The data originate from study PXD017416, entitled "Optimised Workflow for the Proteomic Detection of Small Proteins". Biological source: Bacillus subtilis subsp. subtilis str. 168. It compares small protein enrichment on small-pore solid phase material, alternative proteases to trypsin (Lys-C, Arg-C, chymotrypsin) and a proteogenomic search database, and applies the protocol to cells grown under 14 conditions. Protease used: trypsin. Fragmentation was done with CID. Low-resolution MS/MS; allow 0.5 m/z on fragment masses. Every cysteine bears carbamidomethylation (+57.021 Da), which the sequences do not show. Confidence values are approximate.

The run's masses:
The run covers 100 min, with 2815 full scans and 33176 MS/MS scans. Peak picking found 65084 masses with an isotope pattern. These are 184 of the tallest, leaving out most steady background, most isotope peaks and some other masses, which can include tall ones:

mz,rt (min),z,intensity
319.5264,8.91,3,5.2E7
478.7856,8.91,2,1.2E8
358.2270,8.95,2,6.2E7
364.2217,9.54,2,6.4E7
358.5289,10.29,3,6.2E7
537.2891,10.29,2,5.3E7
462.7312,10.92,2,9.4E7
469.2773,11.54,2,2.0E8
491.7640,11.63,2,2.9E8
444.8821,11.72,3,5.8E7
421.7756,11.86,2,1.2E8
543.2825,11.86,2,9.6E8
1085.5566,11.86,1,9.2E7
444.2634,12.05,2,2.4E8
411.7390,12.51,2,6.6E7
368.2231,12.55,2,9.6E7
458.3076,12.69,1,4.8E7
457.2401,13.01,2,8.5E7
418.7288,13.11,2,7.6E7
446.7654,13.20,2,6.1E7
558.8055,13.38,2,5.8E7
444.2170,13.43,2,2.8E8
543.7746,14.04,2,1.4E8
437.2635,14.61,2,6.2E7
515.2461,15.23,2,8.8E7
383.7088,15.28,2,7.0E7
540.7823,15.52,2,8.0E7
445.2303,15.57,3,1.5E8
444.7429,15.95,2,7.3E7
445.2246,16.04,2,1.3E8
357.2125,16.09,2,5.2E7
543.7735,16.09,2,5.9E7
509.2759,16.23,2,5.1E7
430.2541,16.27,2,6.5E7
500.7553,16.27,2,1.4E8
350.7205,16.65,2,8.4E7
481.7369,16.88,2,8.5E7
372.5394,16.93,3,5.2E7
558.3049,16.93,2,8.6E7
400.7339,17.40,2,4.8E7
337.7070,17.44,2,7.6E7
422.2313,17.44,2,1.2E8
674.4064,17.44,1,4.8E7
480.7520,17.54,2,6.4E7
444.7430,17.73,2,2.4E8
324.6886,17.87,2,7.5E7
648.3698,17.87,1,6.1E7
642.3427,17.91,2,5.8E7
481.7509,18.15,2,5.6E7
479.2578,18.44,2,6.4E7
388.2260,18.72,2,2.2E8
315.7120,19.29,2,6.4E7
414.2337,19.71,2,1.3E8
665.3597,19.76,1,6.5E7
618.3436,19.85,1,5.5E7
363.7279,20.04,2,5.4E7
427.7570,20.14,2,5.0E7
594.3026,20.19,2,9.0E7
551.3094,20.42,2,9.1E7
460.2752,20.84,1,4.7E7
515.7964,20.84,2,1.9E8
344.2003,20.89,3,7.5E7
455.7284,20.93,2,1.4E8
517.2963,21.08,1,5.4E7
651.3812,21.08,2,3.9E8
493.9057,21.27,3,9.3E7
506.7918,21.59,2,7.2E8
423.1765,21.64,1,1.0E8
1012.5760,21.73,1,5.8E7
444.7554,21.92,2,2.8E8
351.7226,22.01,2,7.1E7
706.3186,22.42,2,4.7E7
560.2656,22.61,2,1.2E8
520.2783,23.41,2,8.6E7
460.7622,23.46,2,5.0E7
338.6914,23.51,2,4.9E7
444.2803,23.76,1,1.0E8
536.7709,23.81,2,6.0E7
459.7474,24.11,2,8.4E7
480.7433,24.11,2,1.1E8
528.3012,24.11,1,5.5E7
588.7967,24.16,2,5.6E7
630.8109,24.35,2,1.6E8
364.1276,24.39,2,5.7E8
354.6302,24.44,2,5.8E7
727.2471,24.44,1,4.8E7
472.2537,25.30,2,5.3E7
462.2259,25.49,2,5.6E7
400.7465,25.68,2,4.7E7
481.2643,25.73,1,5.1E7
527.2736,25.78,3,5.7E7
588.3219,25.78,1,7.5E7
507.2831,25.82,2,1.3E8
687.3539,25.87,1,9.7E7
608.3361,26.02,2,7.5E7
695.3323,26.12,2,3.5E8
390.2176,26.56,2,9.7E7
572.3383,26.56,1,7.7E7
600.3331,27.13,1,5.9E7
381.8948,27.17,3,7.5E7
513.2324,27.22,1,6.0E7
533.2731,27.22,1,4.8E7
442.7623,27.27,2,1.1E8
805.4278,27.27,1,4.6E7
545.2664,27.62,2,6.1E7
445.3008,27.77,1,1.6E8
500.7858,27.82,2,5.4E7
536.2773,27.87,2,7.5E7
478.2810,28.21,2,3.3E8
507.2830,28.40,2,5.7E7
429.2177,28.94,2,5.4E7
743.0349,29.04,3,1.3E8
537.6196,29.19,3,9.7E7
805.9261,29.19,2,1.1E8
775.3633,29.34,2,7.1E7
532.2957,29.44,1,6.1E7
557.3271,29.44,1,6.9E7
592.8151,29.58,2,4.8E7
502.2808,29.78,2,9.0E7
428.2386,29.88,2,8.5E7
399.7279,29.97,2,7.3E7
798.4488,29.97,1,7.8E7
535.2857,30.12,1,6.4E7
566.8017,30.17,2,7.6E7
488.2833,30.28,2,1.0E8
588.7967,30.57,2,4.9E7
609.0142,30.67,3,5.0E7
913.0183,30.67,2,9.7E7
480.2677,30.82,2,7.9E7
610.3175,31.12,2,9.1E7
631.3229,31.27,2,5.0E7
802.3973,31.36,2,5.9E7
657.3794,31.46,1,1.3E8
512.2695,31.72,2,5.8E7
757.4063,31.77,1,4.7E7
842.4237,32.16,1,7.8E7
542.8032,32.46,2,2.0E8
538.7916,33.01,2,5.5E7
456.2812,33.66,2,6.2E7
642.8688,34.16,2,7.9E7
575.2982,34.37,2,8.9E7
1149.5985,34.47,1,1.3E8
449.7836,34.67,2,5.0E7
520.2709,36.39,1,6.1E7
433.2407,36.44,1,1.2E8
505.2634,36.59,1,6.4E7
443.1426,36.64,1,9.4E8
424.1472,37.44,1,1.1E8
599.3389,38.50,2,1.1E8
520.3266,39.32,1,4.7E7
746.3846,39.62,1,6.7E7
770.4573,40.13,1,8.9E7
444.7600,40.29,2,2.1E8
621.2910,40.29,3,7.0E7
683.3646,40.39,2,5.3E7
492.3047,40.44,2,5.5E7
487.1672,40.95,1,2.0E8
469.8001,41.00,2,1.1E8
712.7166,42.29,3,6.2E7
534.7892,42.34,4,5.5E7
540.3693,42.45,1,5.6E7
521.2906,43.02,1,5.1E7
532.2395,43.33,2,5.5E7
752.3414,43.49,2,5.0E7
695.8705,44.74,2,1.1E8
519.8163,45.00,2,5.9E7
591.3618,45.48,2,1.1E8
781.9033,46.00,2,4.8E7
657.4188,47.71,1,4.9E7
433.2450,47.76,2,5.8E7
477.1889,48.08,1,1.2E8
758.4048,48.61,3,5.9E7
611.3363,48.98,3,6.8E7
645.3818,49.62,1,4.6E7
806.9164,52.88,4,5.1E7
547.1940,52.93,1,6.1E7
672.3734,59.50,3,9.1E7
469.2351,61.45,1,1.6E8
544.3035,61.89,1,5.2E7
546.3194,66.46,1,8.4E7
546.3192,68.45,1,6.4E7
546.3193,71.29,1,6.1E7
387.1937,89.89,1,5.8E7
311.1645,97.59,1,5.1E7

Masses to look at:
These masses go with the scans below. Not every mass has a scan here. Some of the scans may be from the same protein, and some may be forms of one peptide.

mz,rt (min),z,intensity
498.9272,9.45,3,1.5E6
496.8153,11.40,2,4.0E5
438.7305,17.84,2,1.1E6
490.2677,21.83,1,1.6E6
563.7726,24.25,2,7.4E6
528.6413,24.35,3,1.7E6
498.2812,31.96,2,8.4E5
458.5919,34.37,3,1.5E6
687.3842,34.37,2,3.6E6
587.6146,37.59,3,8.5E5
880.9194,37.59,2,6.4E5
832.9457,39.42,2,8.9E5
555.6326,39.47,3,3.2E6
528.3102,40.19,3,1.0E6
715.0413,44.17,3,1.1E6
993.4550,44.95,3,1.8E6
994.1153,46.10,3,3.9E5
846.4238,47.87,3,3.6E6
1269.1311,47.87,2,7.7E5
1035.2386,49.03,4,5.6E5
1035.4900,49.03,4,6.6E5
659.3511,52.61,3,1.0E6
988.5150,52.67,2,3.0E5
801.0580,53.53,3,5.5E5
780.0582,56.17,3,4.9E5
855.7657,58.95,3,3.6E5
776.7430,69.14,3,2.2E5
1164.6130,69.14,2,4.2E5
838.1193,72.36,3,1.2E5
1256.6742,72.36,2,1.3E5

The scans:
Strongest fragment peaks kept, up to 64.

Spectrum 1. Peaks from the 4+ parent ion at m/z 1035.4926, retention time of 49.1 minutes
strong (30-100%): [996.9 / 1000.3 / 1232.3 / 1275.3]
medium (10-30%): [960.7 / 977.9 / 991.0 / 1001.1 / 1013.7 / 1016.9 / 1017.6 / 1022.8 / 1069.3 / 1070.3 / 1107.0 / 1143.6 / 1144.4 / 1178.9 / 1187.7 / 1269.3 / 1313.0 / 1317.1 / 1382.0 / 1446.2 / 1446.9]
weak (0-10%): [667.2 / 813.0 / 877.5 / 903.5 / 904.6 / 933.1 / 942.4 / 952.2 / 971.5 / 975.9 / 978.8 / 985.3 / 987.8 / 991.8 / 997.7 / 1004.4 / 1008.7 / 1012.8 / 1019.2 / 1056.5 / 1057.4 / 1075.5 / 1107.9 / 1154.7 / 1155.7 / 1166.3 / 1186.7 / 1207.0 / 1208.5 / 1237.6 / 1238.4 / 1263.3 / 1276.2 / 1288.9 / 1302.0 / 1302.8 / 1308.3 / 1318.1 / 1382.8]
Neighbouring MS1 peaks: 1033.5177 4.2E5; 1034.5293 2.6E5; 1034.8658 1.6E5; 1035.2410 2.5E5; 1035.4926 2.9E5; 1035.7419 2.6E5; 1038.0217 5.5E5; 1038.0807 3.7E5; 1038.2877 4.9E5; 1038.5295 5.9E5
Peptide call: SNIECDTLIMDNKSTSDTIPYNEILNDNISLEHEAK picked at isotope +2 0.70; or SNIECDTLIMDN(+0.98)KSTSDTIPYNEILNDNISLEHEAK picked at isotope +1 0.10; or SN(+0.98)IECDTLIMDNKSTSDTIPYNEILNDNISLEHEAK picked at isotope +1 0.10
Either deamidation, or the instrument picked a heavier isotope.
From: Iron-sulfur cluster assembly protein SufB (sufB, O32162)
Peak annotations for the leading candidate: 813.0: y14++; 1000.3: y17++; 1004.4: b18-H2O++; 1013.7: b18++; 1056.5: y18++; 1070.3: b19++; 1107.0: y19++ or y29+++; 1155.7: y10+; 1178.9: y31+++; 1208.5: y21++; 1232.3: y32+++; 1275.3: y33+++

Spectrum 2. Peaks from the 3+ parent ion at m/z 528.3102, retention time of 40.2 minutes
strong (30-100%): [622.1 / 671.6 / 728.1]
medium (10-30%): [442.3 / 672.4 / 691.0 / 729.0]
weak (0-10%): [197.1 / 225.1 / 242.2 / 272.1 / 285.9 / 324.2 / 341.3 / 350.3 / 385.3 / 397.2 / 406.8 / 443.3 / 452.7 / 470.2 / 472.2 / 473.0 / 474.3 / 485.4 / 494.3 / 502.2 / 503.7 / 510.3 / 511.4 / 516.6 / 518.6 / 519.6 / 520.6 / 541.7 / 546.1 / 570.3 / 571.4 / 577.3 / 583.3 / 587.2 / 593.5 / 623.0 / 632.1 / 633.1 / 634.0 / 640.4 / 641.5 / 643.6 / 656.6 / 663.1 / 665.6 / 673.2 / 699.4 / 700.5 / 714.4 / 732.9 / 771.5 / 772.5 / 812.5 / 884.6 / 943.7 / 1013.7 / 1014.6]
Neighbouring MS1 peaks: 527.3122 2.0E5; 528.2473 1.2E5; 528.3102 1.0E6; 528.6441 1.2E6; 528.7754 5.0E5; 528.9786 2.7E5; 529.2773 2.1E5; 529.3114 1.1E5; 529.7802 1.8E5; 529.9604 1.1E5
Peptide call: KLVGLEMIEKGIPR 0.90
From: Aminomethyltransferase (gcvT, P54378)
Peak annotations: 225.1: b2-NH3+; 242.2: b2+; 272.1: y2+; 324.2: b3-NH3+; 341.3: b3+; 385.3: y3+; 406.8: y7++; 442.3: y4+; 443.3: y4+ iso1; 570.3: y5+; 593.5: y10++; 622.1: y11++; 640.4: b6+; 656.6: b12++; 671.6: y12++; 699.4: y6+; 728.1: y13++; 771.5: b7+; 812.5: y7+; 884.6: b8+; 943.7: y8+; 1013.7: b9+; 1014.6: b9+ iso1

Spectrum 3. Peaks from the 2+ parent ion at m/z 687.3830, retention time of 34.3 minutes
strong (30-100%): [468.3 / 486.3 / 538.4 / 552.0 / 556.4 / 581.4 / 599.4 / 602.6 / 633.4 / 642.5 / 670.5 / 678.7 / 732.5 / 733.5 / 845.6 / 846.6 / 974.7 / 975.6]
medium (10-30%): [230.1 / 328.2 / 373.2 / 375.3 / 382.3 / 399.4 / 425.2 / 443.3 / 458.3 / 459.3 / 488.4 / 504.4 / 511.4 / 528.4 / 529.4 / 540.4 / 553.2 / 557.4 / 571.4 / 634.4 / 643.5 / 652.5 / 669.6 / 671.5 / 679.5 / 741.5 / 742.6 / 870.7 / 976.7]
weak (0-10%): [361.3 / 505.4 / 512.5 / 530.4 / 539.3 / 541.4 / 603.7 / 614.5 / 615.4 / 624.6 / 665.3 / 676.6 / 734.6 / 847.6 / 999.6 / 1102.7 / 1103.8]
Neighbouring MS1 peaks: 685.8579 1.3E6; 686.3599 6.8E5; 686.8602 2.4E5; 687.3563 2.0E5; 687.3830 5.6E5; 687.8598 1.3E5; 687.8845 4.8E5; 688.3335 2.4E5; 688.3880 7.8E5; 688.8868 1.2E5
Peptide call: GLTKEIVEEISR 0.99
From: Iron-sulfur cluster assembly protein SufB (sufB, O32162)
Peak annotations: 375.3: y3+; 382.3: b4-H2O+; 504.4: y4+; 505.4: y4+ iso1; 511.4: b5-H2O+; 529.4: b5+; 530.4: b5+ iso1; 552.0: y9++; 602.6: y10++; 614.5: a6+; 624.6: b6-H2O+; 633.4: y5+; 634.4: y5+ iso1; 642.5: b6+; 643.5: b6+ iso1; 678.7: precursor-H2O++; 732.5: y6+; 733.5: y6+ iso1; 741.5: b7+; 742.6: b7+ iso1; 845.6: y7+; 846.6: y7+ iso1; 870.7: b8+; 974.7: y8+; 975.6: y8+ iso1; 999.6: b9+; 1102.7: y9+; 1103.8: y9+ iso1

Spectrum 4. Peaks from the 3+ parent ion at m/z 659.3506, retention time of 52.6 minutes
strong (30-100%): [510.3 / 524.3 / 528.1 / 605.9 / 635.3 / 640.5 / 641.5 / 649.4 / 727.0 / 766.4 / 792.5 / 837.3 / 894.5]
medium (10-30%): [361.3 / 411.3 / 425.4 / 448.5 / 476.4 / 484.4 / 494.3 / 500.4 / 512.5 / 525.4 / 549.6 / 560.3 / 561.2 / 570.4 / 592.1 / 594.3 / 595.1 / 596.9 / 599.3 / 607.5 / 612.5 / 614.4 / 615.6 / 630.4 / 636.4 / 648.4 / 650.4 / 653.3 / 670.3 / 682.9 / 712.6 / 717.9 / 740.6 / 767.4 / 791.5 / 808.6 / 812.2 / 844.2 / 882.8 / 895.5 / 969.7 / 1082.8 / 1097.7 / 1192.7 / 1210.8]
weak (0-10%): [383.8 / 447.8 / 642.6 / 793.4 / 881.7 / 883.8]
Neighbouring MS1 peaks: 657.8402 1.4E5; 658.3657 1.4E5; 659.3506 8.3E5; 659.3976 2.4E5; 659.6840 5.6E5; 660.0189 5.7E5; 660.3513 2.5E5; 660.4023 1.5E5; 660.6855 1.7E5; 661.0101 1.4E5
Peptide call: EKAIGLLEDLGAIEYADR 0.99
From: Uncharacterized ABC transporter ATP-binding protein YlmA (ylmA, O31723)
Peak annotations: 361.3: y3+; 383.8: y6++; 447.8: y8++; 476.4: b9-H2O++; 524.3: y4+; 525.4: y4+ iso1; 570.4: b11++; 596.9: b12-H2O++; 605.9: b12++; 612.5: b6+; 635.3: y5-H2O+; 636.4: y5-H2O+ iso1; 653.3: y5+; 682.9: y12++; 727.0: b14++; 766.4: y6+; 767.4: y6+ iso1; 808.6: b15++; 837.3: y7+; 844.2: b16++; 894.5: y8+; 895.5: y8+ iso1; 1082.8: b10+; 1192.7: b12-H2O+; 1210.8: b12+

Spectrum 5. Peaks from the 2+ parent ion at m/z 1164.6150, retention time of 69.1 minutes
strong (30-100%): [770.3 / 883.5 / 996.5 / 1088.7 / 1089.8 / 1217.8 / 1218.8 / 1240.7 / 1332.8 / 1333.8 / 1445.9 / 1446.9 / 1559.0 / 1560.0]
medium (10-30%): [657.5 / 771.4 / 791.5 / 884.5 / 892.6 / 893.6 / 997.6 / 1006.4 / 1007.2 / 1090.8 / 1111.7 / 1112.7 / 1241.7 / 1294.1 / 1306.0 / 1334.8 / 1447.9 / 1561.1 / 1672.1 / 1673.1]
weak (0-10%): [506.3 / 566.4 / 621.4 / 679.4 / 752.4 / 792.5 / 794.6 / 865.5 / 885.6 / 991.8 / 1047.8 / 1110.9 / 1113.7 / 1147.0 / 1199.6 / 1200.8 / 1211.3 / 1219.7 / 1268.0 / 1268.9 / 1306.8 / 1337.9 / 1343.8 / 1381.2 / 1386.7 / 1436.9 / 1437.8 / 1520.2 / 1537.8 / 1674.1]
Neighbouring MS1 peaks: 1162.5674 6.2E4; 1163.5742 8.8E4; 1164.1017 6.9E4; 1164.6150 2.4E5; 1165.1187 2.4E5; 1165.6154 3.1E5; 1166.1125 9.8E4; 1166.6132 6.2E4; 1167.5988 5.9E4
Peptide call: MADPELLILDEPVTGLDFIAR 0.99
From: Uncharacterized ABC transporter ATP-binding protein YlmA (ylmA, O31723)
Peak annotations: 506.3: y4+; 621.4: y5+; 657.5: b6+; 752.4: b7-H2O+; 770.3: b7+; 771.4: b7+ iso1; 791.5: y7+; 792.5: y7+ iso1; 865.5: b8-H2O+; 883.5: b8+; 884.5: b8+ iso1; 892.6: y8+; 893.6: y8+ iso1; 991.8: y9+; 996.5: b9+; 997.6: b9+ iso1; 1006.4: y18++; 1088.7: y10+; 1089.8: y10+ iso1; 1111.7: b10+; 1112.7: b10+ iso1; 1199.6: y11-H2O+; 1217.8: y11+; 1218.8: y11+ iso1; 1240.7: b11+; 1241.7: b11+ iso1; 1332.8: y12+; 1333.8: y12+ iso1; 1337.9: b12+; 1436.9: b13+; 1437.8: b13+ iso1; 1445.9: y13+; 1446.9: y13+ iso1; 1537.8: b14+; 1559.0: y14+; 1560.0: y14+ iso1; 1672.1: y15+; 1673.1: y15+ iso1

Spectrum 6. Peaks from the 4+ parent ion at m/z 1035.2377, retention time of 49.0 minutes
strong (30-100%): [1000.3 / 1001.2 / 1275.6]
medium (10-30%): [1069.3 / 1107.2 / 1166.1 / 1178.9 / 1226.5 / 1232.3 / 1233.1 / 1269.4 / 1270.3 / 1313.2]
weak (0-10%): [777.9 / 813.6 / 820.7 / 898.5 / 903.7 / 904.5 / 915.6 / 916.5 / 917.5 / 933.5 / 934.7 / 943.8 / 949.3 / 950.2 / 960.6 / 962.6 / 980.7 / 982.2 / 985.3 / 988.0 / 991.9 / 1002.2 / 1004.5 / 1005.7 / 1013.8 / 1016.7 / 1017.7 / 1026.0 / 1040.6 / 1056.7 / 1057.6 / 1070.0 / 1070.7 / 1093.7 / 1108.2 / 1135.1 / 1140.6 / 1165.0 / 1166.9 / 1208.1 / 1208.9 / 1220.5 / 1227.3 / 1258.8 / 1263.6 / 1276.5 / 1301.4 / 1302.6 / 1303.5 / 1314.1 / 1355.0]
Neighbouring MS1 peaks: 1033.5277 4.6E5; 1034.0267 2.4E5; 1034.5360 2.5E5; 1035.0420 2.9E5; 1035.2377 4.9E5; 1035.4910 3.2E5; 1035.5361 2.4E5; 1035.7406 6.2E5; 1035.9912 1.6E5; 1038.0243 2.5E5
Peptide call: SNIECDTLIMDNKSTSDTIPYNEILNDNISLEHEAK picked at isotope +1 0.65; or SNIECDTLIMDNKSTSDTIPYN(+0.98)EILNDNISLEHEAK 0.05; or SNIECDTLIMDNKSTSDTIPYNEILN(+0.98)DNISLEHEAK 0.05
Either deamidation, or the instrument picked a heavier isotope.
From: Iron-sulfur cluster assembly protein SufB (sufB, O32162), if the peptide is right
Peak annotations for the leading candidate: 933.5: b8+; 1000.3: y17++; 1040.6: y9+; 1107.2: y19++; 1178.9: y31+++; 1232.3: y32+++; 1269.4: y11+; 1270.3: y11+ iso1

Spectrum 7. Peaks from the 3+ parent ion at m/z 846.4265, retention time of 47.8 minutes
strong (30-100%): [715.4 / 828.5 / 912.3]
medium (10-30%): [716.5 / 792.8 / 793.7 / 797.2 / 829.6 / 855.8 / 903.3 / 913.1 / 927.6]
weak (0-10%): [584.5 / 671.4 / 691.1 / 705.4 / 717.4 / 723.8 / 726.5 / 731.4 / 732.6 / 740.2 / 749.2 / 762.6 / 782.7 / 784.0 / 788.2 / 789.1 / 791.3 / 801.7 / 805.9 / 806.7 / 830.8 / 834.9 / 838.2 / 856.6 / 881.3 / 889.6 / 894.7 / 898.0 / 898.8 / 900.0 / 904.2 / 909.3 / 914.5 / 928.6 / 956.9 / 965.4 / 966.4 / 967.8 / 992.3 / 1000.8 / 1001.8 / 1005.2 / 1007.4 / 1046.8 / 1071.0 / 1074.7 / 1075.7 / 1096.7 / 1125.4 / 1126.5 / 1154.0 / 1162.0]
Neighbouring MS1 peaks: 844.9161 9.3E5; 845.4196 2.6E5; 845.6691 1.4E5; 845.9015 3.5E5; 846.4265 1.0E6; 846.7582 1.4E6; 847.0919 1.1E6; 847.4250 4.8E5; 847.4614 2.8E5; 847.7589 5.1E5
Peptide call: GALKTLSNEEGFESFVIPDDVGGR 0.90
From: Glucose-6-phosphate isomerase (pgi, P80860)
Peak annotations: 584.5: b6+; 671.4: b7+; 715.4: y7+; 716.5: y7+ iso1; 797.2: b15-H2O++; 828.5: y8+; 829.6: y8+ iso1; 855.8: b16++; 903.3: b17-H2O++; 912.3: b17++; 927.6: y9+; 928.6: y9+ iso1; 1074.7: y10+

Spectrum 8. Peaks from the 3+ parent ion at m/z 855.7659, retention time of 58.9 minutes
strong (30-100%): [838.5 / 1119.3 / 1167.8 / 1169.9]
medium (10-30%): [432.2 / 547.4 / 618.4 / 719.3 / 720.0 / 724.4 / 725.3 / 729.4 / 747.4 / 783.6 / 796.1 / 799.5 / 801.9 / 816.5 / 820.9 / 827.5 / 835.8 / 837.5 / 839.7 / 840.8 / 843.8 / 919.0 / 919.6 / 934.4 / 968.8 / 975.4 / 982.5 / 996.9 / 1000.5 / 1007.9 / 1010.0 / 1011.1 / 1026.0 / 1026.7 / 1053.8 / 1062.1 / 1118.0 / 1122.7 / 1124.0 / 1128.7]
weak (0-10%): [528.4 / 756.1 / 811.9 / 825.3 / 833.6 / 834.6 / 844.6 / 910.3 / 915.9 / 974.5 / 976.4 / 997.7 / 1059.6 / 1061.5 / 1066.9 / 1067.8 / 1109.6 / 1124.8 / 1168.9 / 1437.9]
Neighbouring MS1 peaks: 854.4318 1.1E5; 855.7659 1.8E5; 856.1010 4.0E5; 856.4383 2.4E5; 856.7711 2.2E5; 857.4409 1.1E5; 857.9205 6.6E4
Peptide call: NLTDADVSALKPFAFIDEADISGR 0.99
From: Aminomethyltransferase (gcvT, P54378)
Peak annotations: 432.2: y4+; 547.4: y5+; 618.4: y6+; 719.3: y13++; 729.4: b7+; 747.4: y7+; 783.6: y14++; 796.1: b15++; 816.5: b8+; 910.3: b17++ or y17-H2O++; 919.0: y17++; 968.8: y18++; 974.5: b18++; 975.4: y9+; 976.4: y9+ iso1; 982.5: b10-H2O+; 1000.5: b10+; 1010.0: b19++; 1026.0: y19++; 1061.5: y20++; 1067.8: b20++; 1119.3: y21++; 1122.7: y10+; 1124.0: b21++; 1128.7: b11+; 1167.8: b22++; 1169.9: y22++; 1437.9: y13+

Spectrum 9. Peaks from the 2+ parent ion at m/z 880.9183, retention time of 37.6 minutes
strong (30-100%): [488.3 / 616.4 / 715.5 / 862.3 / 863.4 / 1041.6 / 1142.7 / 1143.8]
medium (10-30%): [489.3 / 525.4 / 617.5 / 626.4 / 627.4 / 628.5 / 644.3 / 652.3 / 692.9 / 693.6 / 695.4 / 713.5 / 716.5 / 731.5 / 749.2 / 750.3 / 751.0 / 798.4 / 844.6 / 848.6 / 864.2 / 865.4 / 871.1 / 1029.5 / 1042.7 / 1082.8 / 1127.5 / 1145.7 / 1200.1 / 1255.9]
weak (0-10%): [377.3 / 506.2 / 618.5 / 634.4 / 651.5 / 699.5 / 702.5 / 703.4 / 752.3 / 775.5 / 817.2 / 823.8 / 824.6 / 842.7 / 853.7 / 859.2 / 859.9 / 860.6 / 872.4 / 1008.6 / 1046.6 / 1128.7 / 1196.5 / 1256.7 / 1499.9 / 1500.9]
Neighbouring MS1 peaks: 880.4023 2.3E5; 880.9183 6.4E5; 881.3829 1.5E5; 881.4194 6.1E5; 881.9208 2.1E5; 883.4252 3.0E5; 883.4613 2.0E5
Peptide call: NFDEITYYVKPSER 0.99
From: Iron-sulfur cluster assembly protein SufB (sufB, O32162)
Peak annotations: 377.3: b3+; 488.3: y4+; 506.2: b4+; 616.4: y5+; 617.5: y5+ iso1; 692.9: y11++; 715.5: y6+; 716.5: y6+ iso1; 1029.5: b8-NH3+; 1041.6: y8+; 1042.7: y8+ iso1; 1046.6: b8+; 1127.5: b9-H2O+; 1128.7: b9-H2O+ iso1; 1142.7: y9+; 1143.8: y9+ iso1; 1145.7: b9+; 1255.9: y10+; 1256.7: y10+ iso1; 1499.9: y12+; 1500.9: y12+ iso1

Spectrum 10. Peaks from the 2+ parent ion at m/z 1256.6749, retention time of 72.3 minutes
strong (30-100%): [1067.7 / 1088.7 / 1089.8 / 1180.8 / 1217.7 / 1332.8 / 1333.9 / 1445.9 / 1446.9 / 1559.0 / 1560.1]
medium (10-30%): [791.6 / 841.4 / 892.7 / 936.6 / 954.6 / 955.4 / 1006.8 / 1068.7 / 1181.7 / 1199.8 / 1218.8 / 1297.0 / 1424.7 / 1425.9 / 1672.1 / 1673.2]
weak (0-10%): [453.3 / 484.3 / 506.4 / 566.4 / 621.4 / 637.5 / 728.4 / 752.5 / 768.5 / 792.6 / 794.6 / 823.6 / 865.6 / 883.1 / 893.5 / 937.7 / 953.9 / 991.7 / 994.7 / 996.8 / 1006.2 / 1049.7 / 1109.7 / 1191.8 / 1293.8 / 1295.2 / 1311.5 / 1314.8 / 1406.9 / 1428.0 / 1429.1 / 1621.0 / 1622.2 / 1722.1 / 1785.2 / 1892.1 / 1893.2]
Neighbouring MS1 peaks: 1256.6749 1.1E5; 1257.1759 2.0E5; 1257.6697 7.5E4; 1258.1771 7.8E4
Relative to scan 5, this peptide measures about 184.12 Da heavier. Recurring here: that scan's y9+, y10+, y11+, y12+, y13+, y14+, y15+ and y18++. Shifted by that mass: that scan's b6+ to 841.4 (b8+ here), b7+ to 954.6 (b9+ here), b8+ to 1067.7 (b10+ here), b9+ to 1180.8 (b11+ here), b11+ to 1424.7 (b13+ here).
Peptide call: ALMADPELLILDEPVTGLDFIAR 0.99
From: Uncharacterized ABC transporter ATP-binding protein YlmA (ylmA, O31723)
Peak annotations: 484.3: b5-H2O+; 506.4: y4+; 621.4: y5+; 728.4: b7+; 791.6: y7+; 792.6: y7+ iso1; 823.6: b8-H2O+; 841.4: b8+; 892.7: y8+; 893.5: y8+ iso1; 936.6: b9-H2O+; 937.7: b9-H2O+ iso1; 954.6: b9+; 955.4: b9+ iso1; 991.7: y9+; 1006.2: y18++; 1049.7: b10-H2O+; 1067.7: b10+; 1068.7: b10+ iso1; 1088.7: y10+; 1089.8: y10+ iso1; 1180.8: b11+; 1181.7: b11+ iso1; 1217.7: y11+; 1218.8: y11+ iso1; 1314.8: y12-H2O+; 1332.8: y12+; 1333.9: y12+ iso1; 1406.9: b13-H2O+; 1424.7: b13+; 1425.9: b13+ iso1; 1428.0: y13-H2O+; 1445.9: y13+; 1446.9: y13+ iso1; 1559.0: y14+; 1560.1: y14+ iso1; 1621.0: b15+; 1672.1: y15+; 1673.2: y15+ iso1; 1722.1: b16+; 1785.2: y16+; 1892.1: b18+; 1893.2: b18+ iso1

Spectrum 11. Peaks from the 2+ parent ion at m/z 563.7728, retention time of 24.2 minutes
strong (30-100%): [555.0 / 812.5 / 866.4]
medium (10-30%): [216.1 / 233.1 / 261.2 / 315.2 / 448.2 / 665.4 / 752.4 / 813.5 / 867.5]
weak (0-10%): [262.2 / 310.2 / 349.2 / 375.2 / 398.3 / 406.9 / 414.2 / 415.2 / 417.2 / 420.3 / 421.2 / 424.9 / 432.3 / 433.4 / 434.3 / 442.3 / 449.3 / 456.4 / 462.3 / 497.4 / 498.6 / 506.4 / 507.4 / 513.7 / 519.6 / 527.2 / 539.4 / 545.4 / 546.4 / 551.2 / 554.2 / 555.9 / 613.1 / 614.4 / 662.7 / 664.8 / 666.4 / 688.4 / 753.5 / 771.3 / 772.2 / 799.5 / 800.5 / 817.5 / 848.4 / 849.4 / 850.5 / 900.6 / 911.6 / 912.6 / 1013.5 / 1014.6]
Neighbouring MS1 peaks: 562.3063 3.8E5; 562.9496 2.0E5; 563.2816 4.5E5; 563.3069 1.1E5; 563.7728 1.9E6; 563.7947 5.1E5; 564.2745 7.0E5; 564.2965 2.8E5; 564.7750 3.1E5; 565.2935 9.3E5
Peptide call: MELSEYLNK 0.40
From: Response regulator aspartate phosphatase E (rapE, P45943), if the peptide is right
Peak annotations: 233.1: a2+; 261.2: b2+ or y2+; 555.0: precursor-H2O++; 866.4: y7+ or b7+

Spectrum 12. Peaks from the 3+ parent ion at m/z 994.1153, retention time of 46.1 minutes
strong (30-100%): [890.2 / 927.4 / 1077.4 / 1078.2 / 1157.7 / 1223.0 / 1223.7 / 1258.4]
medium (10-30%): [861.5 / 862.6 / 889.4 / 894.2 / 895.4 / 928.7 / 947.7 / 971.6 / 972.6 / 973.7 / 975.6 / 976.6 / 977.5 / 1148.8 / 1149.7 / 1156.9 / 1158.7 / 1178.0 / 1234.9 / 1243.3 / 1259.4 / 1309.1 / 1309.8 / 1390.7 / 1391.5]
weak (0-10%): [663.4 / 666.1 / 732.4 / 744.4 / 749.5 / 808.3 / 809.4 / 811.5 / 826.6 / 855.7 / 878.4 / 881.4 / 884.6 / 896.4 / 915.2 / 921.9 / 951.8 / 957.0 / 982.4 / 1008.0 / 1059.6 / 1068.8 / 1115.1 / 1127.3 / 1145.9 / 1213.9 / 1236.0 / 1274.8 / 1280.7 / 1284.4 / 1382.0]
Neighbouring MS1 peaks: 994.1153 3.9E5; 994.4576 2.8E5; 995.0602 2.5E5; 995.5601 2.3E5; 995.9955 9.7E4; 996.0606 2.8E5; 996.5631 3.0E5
Peptide call: AQYTAMCYPDGGTVDDLLIYQ(+0.98)KGENR picked at isotope +1 0.60; or AQ(+0.98)YTAMCYPDGGTVDDLLIYQKGEN(+0.98)R 0.15; or AQ(+0.98)YTAMCYPDGGTVDDLLIYQ(+0.98)KGENR 0.15
From: Aminomethyltransferase (gcvT, P54378)
Peak annotations for the leading candidate: 666.1: b6+; 732.4: y6+; 749.5: b14-H2O++; 808.3: b7-H2O+; 861.5: y15++; 878.4: y7-NH3+; 890.2: y16++; 895.4: y7+; 896.4: y7+ iso1; 927.4: y24+++; 947.7: y17++; 1077.4: y19++; 1157.7: y20++; 1223.0: y21++; 1234.9: y10+; 1236.0: y10+ iso1; 1258.4: b11+; 1259.4: b11+ iso1; 1309.1: y23++; 1390.7: y24++

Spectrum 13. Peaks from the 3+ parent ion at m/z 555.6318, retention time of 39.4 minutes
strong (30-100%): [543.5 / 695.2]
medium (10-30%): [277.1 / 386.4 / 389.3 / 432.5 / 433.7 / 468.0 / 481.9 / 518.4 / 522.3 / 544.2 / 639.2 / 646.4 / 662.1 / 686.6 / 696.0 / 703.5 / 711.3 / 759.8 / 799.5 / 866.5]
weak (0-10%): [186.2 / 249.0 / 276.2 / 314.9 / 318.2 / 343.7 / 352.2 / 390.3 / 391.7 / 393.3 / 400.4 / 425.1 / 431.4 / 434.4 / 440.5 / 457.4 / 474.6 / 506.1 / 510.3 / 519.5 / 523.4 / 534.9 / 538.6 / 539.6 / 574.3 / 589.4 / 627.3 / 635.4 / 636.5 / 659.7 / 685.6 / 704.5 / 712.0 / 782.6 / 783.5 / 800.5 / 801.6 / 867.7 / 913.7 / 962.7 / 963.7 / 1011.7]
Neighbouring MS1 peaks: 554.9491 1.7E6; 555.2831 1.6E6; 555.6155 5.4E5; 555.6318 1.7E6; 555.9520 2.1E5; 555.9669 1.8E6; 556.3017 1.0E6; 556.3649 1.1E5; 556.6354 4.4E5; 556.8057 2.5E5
Peptide call: FEAKLPLYGQELTR 0.90
From: Aminomethyltransferase (gcvT, P54378)
Peak annotations: 276.2: y2+; 277.1: b2+; 352.2: y6++; 389.3: y3+; 390.3: y3+ iso1; 400.4: b7++; 510.3: b9++; 518.4: y4+; 519.5: y4+ iso1; 574.3: b10++; 589.4: b5+; 639.2: b11++; 646.4: y5+; 695.2: y12++; 703.5: y6+; 704.5: y6+ iso1; 759.8: y13++; 799.5: b7+; 800.5: b7+ iso1; 866.5: y7+; 867.7: y7+ iso1; 962.7: b8+; 963.7: b8+ iso1

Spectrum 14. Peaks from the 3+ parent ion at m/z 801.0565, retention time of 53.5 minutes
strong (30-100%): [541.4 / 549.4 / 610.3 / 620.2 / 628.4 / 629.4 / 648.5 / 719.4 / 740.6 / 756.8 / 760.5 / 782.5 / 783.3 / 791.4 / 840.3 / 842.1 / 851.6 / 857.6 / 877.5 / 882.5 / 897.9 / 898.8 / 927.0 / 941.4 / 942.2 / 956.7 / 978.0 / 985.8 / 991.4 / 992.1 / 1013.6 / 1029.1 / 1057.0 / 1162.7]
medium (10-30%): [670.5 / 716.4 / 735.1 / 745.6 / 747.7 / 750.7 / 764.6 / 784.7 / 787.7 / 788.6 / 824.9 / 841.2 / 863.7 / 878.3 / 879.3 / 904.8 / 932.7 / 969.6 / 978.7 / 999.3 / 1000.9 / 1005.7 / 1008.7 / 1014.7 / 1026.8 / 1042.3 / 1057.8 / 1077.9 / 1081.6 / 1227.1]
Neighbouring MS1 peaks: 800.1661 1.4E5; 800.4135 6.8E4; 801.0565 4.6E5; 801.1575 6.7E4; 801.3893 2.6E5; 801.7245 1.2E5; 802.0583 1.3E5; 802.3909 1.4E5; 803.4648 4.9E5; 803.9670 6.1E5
Peptide call: GFIEPFTKELPMEYAVEMNR 0.90
From: Iron-sulfur cluster assembly protein SufB (sufB, O32162)
Peak annotations: 549.4: y4+; 620.2: y10++ or y15+++; 648.5: y5+; 719.4: y6+; 760.5: b13++; 842.1: b14++; 877.5: b15++; 882.5: y7+; 927.0: b16++; 978.0: y16++; 1057.0: b18++; 1162.7: b10+

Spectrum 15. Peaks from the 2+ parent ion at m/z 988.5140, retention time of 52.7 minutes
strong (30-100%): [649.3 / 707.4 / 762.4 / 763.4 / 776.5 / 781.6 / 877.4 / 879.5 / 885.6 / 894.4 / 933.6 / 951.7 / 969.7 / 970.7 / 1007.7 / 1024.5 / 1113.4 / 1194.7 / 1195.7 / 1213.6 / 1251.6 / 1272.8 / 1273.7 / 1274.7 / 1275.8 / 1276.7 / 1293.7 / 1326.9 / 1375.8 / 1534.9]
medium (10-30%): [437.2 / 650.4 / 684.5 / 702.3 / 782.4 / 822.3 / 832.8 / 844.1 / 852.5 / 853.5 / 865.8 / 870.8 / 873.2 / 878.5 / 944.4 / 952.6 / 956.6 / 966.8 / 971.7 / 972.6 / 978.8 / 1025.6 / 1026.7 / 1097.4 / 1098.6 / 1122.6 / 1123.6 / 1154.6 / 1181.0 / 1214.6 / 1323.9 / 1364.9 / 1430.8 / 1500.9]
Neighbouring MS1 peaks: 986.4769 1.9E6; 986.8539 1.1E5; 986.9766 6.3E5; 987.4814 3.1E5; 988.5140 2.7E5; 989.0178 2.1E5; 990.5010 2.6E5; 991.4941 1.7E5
Peptide call: EKAIGLLEDLGAIEYADR 0.90
From: Uncharacterized ABC transporter ATP-binding protein YlmA (ylmA, O31723)
Peak annotations: 844.1: b16++; 894.4: y8+; 951.7: b9-H2O+; 969.7: b9+; 1007.7: y9+; 1122.6: y10+; 1123.6: y10+ iso1; 1251.6: y11+; 1323.9: b13+; 1364.9: y12+; 1534.9: y14+

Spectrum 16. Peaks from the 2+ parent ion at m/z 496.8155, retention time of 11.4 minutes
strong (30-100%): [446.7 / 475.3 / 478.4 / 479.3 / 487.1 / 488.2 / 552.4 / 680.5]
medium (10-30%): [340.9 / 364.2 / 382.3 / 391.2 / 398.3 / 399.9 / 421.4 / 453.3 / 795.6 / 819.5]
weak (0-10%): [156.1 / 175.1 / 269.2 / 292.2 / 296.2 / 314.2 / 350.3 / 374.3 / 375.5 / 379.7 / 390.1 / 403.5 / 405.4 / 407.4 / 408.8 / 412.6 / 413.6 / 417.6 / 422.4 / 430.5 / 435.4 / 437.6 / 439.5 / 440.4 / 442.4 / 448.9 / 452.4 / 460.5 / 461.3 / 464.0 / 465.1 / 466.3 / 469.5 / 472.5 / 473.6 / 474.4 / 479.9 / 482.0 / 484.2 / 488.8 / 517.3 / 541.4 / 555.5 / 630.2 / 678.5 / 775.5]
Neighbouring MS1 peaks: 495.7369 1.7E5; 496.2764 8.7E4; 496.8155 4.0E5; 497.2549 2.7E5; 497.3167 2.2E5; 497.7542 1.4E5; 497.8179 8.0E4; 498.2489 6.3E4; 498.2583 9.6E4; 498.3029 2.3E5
Peptide call: unidentified

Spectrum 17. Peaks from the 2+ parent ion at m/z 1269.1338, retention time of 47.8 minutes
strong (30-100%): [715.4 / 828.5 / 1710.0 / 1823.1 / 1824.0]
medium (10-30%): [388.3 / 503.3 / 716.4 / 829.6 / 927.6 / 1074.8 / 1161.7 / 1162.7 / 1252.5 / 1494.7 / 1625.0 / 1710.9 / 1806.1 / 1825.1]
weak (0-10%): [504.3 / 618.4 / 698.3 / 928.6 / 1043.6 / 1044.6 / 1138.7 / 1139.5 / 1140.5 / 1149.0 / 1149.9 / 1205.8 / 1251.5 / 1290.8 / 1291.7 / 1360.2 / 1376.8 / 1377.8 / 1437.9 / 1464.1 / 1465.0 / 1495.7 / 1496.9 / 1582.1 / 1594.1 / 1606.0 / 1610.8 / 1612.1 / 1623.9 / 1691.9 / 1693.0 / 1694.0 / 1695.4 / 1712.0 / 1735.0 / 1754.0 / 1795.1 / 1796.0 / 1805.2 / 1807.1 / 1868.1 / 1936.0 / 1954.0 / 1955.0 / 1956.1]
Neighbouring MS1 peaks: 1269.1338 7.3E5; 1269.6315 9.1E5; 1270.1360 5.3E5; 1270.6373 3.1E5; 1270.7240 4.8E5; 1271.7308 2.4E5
Same neutral mass as scan 7, at another charge and at about the same time. Shared peaks include that scan's y7+, y8+, y9+ and y10+.
Peptide call: GALKTLSNEEGFESFVIPDDVGGR 0.99
From: Glucose-6-phosphate isomerase (pgi, P80860)
Peak annotations: 388.3: y4+; 503.3: y5+; 504.3: y5+ iso1; 618.4: y6+; 698.3: y7-NH3+; 715.4: y7+; 716.4: y7+ iso1; 828.5: y8+; 829.6: y8+ iso1; 927.6: y9+; 928.6: y9+ iso1; 1043.6: b10+; 1044.6: b10+ iso1; 1074.8: y10+; 1161.7: y11+; 1162.7: y11+ iso1; 1290.8: y12+; 1291.7: y12+ iso1; 1376.8: b13+; 1377.8: b13+ iso1; 1437.9: y13+; 1494.7: y14+; 1495.7: y14+ iso1; 1606.0: y15-H2O+; 1610.8: b15+; 1623.9: y15+; 1625.0: y15+ iso1; 1691.9: b16-H2O+; 1710.0: b16+; 1710.9: b16+ iso1; 1735.0: y16-H2O+; 1805.2: b17-H2O+; 1806.1: b17-NH3+; 1807.1: b17-NH3+ iso1; 1823.1: b17+; 1824.0: b17+ iso1; 1936.0: y18-H2O+; 1954.0: y18+; 1955.0: y18+ iso1

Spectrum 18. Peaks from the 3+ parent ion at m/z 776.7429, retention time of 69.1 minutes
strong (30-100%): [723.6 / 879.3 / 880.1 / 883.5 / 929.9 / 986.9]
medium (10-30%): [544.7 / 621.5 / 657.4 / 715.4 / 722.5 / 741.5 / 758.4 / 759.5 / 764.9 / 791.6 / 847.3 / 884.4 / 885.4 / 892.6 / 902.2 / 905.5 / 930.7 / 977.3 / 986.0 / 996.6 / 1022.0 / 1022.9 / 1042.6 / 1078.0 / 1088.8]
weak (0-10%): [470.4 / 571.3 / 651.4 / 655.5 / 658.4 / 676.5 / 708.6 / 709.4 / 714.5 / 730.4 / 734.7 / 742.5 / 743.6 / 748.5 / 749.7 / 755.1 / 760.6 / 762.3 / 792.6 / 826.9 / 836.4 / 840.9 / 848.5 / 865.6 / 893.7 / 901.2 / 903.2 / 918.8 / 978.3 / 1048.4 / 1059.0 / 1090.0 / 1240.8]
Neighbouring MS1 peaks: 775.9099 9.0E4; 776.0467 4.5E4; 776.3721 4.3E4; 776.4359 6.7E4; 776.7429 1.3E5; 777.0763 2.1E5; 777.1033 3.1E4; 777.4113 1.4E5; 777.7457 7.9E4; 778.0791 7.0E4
Same neutral mass as scan 5, at another charge and at about the same time. Recurring here: that scan's b6+, b8+, b9+, b11+, y5+, y7+, y8+ and y10+.
Peptide call: MADPELLILDEPVTGLDFIAR 0.90
From: Uncharacterized ABC transporter ATP-binding protein YlmA (ylmA, O31723)
Peak annotations: 621.5: y5+; 657.4: b6+; 658.4: b6+ iso1; 723.6: y13++; 734.7: y6+; 791.6: y7+; 792.6: y7+ iso1; 865.6: b8-H2O+; 883.5: b8+; 884.4: b8+ iso1; 892.6: y8+; 893.7: y8+ iso1; 996.6: b9+; 1088.8: y10+; 1090.0: y10+ iso1; 1240.8: b11+

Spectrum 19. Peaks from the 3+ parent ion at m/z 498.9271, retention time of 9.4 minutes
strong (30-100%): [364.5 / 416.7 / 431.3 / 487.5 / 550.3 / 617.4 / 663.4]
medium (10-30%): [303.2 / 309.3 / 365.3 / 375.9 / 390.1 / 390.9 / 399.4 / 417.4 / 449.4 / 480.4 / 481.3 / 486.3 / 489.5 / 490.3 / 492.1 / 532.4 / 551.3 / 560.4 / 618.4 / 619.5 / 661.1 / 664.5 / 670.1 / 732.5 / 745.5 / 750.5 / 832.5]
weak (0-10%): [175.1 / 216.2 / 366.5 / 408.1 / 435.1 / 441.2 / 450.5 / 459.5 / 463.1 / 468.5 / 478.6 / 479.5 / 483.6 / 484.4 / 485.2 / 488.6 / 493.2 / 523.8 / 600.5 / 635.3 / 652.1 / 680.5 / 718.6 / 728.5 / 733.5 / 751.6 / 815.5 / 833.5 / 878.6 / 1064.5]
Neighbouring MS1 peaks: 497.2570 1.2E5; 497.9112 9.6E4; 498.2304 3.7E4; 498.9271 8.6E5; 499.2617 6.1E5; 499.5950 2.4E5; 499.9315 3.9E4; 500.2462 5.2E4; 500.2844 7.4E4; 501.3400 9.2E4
Peptide call: RYETLSQGEKQR 0.99
From: Uncharacterized ABC transporter ATP-binding protein YlmA (ylmA, O31723)
Peak annotations: 175.1: y1+; 303.2: y2+ or b2-NH3+; 309.3: y5++; 364.5: y6-H2O++; 375.9: b6++; 416.7: y7++; 431.3: y3+; 449.4: b3+; 468.5: b8++; 532.4: b4-H2O+; 550.3: b4+; 551.3: b4+ iso1; 560.4: y4+; 617.4: y5+; 618.4: y5+ iso1; 661.1: b11++ or y11-H2O++; 663.4: b5+; 664.5: b5+ iso1; 670.1: y11++; 745.5: y6+; 750.5: b6+; 751.6: b6+ iso1; 815.5: y7-NH3+; 832.5: y7+; 833.5: y7+ iso1; 878.6: b7+; 1064.5: b9+

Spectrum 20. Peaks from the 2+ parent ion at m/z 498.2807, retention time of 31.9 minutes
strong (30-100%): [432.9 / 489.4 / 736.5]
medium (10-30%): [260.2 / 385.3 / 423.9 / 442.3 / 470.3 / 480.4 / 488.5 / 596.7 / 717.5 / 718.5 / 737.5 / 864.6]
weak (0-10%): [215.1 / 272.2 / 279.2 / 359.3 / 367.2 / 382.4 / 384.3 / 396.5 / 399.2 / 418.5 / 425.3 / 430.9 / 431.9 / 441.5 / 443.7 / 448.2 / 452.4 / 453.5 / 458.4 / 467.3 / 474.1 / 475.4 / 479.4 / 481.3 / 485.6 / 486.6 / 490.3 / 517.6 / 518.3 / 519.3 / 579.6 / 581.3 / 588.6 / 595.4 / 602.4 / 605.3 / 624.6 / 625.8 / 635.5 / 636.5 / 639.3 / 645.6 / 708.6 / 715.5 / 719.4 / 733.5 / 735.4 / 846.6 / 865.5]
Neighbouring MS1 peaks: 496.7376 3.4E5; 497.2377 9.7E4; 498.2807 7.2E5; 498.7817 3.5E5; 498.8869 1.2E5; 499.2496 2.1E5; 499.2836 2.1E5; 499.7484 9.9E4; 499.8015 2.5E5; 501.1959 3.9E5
Peptide call: no confident match

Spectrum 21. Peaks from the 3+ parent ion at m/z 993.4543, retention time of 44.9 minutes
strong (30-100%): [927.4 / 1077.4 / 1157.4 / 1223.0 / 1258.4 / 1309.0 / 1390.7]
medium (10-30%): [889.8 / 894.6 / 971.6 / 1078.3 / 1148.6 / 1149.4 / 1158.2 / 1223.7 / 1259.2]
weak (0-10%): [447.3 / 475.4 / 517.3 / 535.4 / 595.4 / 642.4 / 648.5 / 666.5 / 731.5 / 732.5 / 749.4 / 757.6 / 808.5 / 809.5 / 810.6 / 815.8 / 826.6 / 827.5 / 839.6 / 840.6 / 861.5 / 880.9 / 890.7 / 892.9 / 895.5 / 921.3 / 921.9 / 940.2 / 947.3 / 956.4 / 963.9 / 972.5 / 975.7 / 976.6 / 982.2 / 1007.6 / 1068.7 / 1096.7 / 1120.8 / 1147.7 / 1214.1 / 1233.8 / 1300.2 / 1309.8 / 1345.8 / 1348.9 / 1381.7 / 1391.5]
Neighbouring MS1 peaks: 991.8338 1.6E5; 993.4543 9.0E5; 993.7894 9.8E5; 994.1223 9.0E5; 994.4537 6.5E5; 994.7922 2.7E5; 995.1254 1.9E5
Peptide call: AQYTAMCYPDGGTVDDLLIYQKGENR 0.99
From: Aminomethyltransferase (gcvT, P54378)
Peak annotations: 475.4: y4+; 535.4: b5+; 648.5: b6-H2O+; 666.5: b6+; 731.5: y6+; 808.5: b7-H2O+; 826.6: b7+; 827.5: b7+ iso1; 889.8: y16++; 894.6: y7+; 895.5: y7+ iso1; 927.4: y24+++; 947.3: y17++; 971.6: b8-H2O+; 1007.6: y8+; 1077.4: y19++; 1120.8: y9+; 1157.4: y20++; 1223.0: y21++; 1233.8: y10+; 1258.4: y22++; 1309.0: y23++; 1345.8: b24++; 1348.9: y11+

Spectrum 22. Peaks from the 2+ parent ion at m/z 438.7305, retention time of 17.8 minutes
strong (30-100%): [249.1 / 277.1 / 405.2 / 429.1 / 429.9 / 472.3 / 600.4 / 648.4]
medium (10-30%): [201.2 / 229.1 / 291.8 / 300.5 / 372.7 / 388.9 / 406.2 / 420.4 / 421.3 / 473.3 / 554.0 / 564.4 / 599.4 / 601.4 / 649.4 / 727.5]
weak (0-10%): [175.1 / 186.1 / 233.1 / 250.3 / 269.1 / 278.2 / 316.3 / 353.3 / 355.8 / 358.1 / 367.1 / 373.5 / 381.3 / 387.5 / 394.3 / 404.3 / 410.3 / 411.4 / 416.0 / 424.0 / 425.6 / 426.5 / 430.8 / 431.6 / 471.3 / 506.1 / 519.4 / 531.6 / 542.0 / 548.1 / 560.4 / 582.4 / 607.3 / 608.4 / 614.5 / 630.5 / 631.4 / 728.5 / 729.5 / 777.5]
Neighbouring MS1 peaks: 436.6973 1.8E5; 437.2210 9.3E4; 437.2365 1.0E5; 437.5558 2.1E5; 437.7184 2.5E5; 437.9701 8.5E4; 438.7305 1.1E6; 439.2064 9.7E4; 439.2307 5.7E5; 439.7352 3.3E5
Peptide call: FLPNKEE 0.60; or FAPRCPK picked at isotope +1 0.05
Another sequence also explains some of the peaks.
From: Uncharacterized protein YwhD (ywhD, P70996), if the peptide is right
Peak annotations for the leading candidate: 233.1: a2+; 277.1: y2+; 358.1: b3+; 405.2: y3+; 406.2: y3+ iso1; 429.9: precursor-H2O++; 472.3: b4+; 473.3: b4+ iso1; 582.4: b5-H2O+; 599.4: y5-NH3+; 600.4: b5+; 601.4: b5+ iso1

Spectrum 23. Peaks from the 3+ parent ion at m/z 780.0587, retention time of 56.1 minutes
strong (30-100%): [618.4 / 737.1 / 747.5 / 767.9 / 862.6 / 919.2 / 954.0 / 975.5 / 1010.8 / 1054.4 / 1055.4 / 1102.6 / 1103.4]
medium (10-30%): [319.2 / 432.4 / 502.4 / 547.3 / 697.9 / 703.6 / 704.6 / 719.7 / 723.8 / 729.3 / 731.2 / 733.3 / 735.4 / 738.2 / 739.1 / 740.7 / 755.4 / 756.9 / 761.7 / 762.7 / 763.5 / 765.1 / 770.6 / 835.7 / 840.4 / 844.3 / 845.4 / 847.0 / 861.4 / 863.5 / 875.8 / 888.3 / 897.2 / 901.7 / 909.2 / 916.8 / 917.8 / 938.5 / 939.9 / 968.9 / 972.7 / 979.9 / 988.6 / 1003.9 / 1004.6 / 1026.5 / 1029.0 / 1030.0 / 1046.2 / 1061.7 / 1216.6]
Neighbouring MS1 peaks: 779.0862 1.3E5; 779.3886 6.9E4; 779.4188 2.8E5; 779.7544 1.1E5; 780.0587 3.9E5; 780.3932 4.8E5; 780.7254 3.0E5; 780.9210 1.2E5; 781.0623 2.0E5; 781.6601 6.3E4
Against scan 8, the neutral mass is about 227.12 Da lighter. The peaks in common include scan 8's y5+, y6+, y7+, y9+, y13++, y17++, y18++ and y20++. Moved by the same mass, divided by the ion's charge: that scan's b7+ to 502.4 (b5+ here), b20++ to 954.0 (b18++ here), b21++ to 1010.8 (b19++ here), b22++ to 1054.4 (b20++ here).
Peptide call: TDADVSALKPFAFIDEADISGR 0.99
From: Aminomethyltransferase (gcvT, P54378)
Peak annotations: 319.2: y3+; 432.4: y4+; 502.4: b5+; 547.3: y5+; 618.4: y6+; 719.7: y13++; 739.1: b14++; 747.5: y7+; 755.4: b8-H2O+; 840.4: y15++; 862.6: y8+; 863.5: y8+ iso1; 875.8: y16++; 919.2: y17++; 954.0: b18++; 968.9: y18++; 975.5: y9+; 1010.8: b19++; 1054.4: b20++; 1061.7: y20++

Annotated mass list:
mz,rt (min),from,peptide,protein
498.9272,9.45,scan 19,RYETLSQGEKQR,ylmA
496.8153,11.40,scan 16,unknown,-
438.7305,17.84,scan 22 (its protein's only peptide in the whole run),FLPNKEE (uncertain),"ywhD, if the peptide is right (rests on one peptide)"
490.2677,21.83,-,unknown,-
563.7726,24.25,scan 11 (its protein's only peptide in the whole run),MELSEYLNK (only a guess),"rapE, if the peptide is right (rests on one peptide)"
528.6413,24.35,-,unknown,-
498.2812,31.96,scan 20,unknown,-
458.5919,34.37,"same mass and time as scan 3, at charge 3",GLTKEIVEEISR,sufB
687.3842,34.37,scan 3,GLTKEIVEEISR,sufB
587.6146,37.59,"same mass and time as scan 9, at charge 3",NFDEITYYVKPSER,sufB
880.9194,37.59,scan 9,NFDEITYYVKPSER,sufB
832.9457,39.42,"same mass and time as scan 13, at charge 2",FEAKLPLYGQELTR,gcvT
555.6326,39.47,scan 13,FEAKLPLYGQELTR,gcvT
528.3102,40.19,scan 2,KLVGLEMIEKGIPR,gcvT
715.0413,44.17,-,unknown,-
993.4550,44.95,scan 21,AQYTAMCYPDGGTVDDLLIYQKGENR,gcvT
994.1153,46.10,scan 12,AQYTAMCYPDGGTVDDLLIYQ(+0.98)KGENR picked at isotope +1 (modification uncertain),gcvT
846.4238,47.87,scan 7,GALKTLSNEEGFESFVIPDDVGGR,pgi
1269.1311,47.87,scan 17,GALKTLSNEEGFESFVIPDDVGGR,pgi
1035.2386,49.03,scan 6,SNIECDTLIMDNKSTSDTIPYNEILNDNISLEHEAK picked at isotope +1 (uncertain),"sufB, if the peptide is right"
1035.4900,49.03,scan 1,SNIECDTLIMDNKSTSDTIPYNEILNDNISLEHEAK picked at isotope +2 (uncertain),sufB
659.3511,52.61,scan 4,EKAIGLLEDLGAIEYADR,ylmA
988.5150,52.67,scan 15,EKAIGLLEDLGAIEYADR,ylmA
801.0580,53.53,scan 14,GFIEPFTKELPMEYAVEMNR,sufB
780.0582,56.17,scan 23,TDADVSALKPFAFIDEADISGR,gcvT
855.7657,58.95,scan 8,NLTDADVSALKPFAFIDEADISGR,gcvT
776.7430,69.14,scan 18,MADPELLILDEPVTGLDFIAR,ylmA
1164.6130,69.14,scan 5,MADPELLILDEPVTGLDFIAR,ylmA
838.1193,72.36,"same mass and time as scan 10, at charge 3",ALMADPELLILDEPVTGLDFIAR,ylmA
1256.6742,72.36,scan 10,ALMADPELLILDEPVTGLDFIAR,ylmA

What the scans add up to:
- Scans 1, 3, 9 and 14: 4 peptides of Iron-sulfur cluster assembly protein SufB (sufB, O32162). These scans cover residues 28-39, 74-87, 371-406 and 435-454 of its 465 residues. Scan 6 may belong here too.
- Scans 2, 8, 12, 13, 21 and 23: 5 peptides of Aminomethyltransferase (gcvT, P54378). These scans cover residues 82-107, 157-180, 233-246 and 284-297 of its 362 residues.
- Scans 4, 5, 10, 15, 18 and 19: 4 peptides of Uncharacterized ABC transporter ATP-binding protein YlmA (ylmA, O31723). These scans cover residues 120-149 and 155-177 of its 264 residues.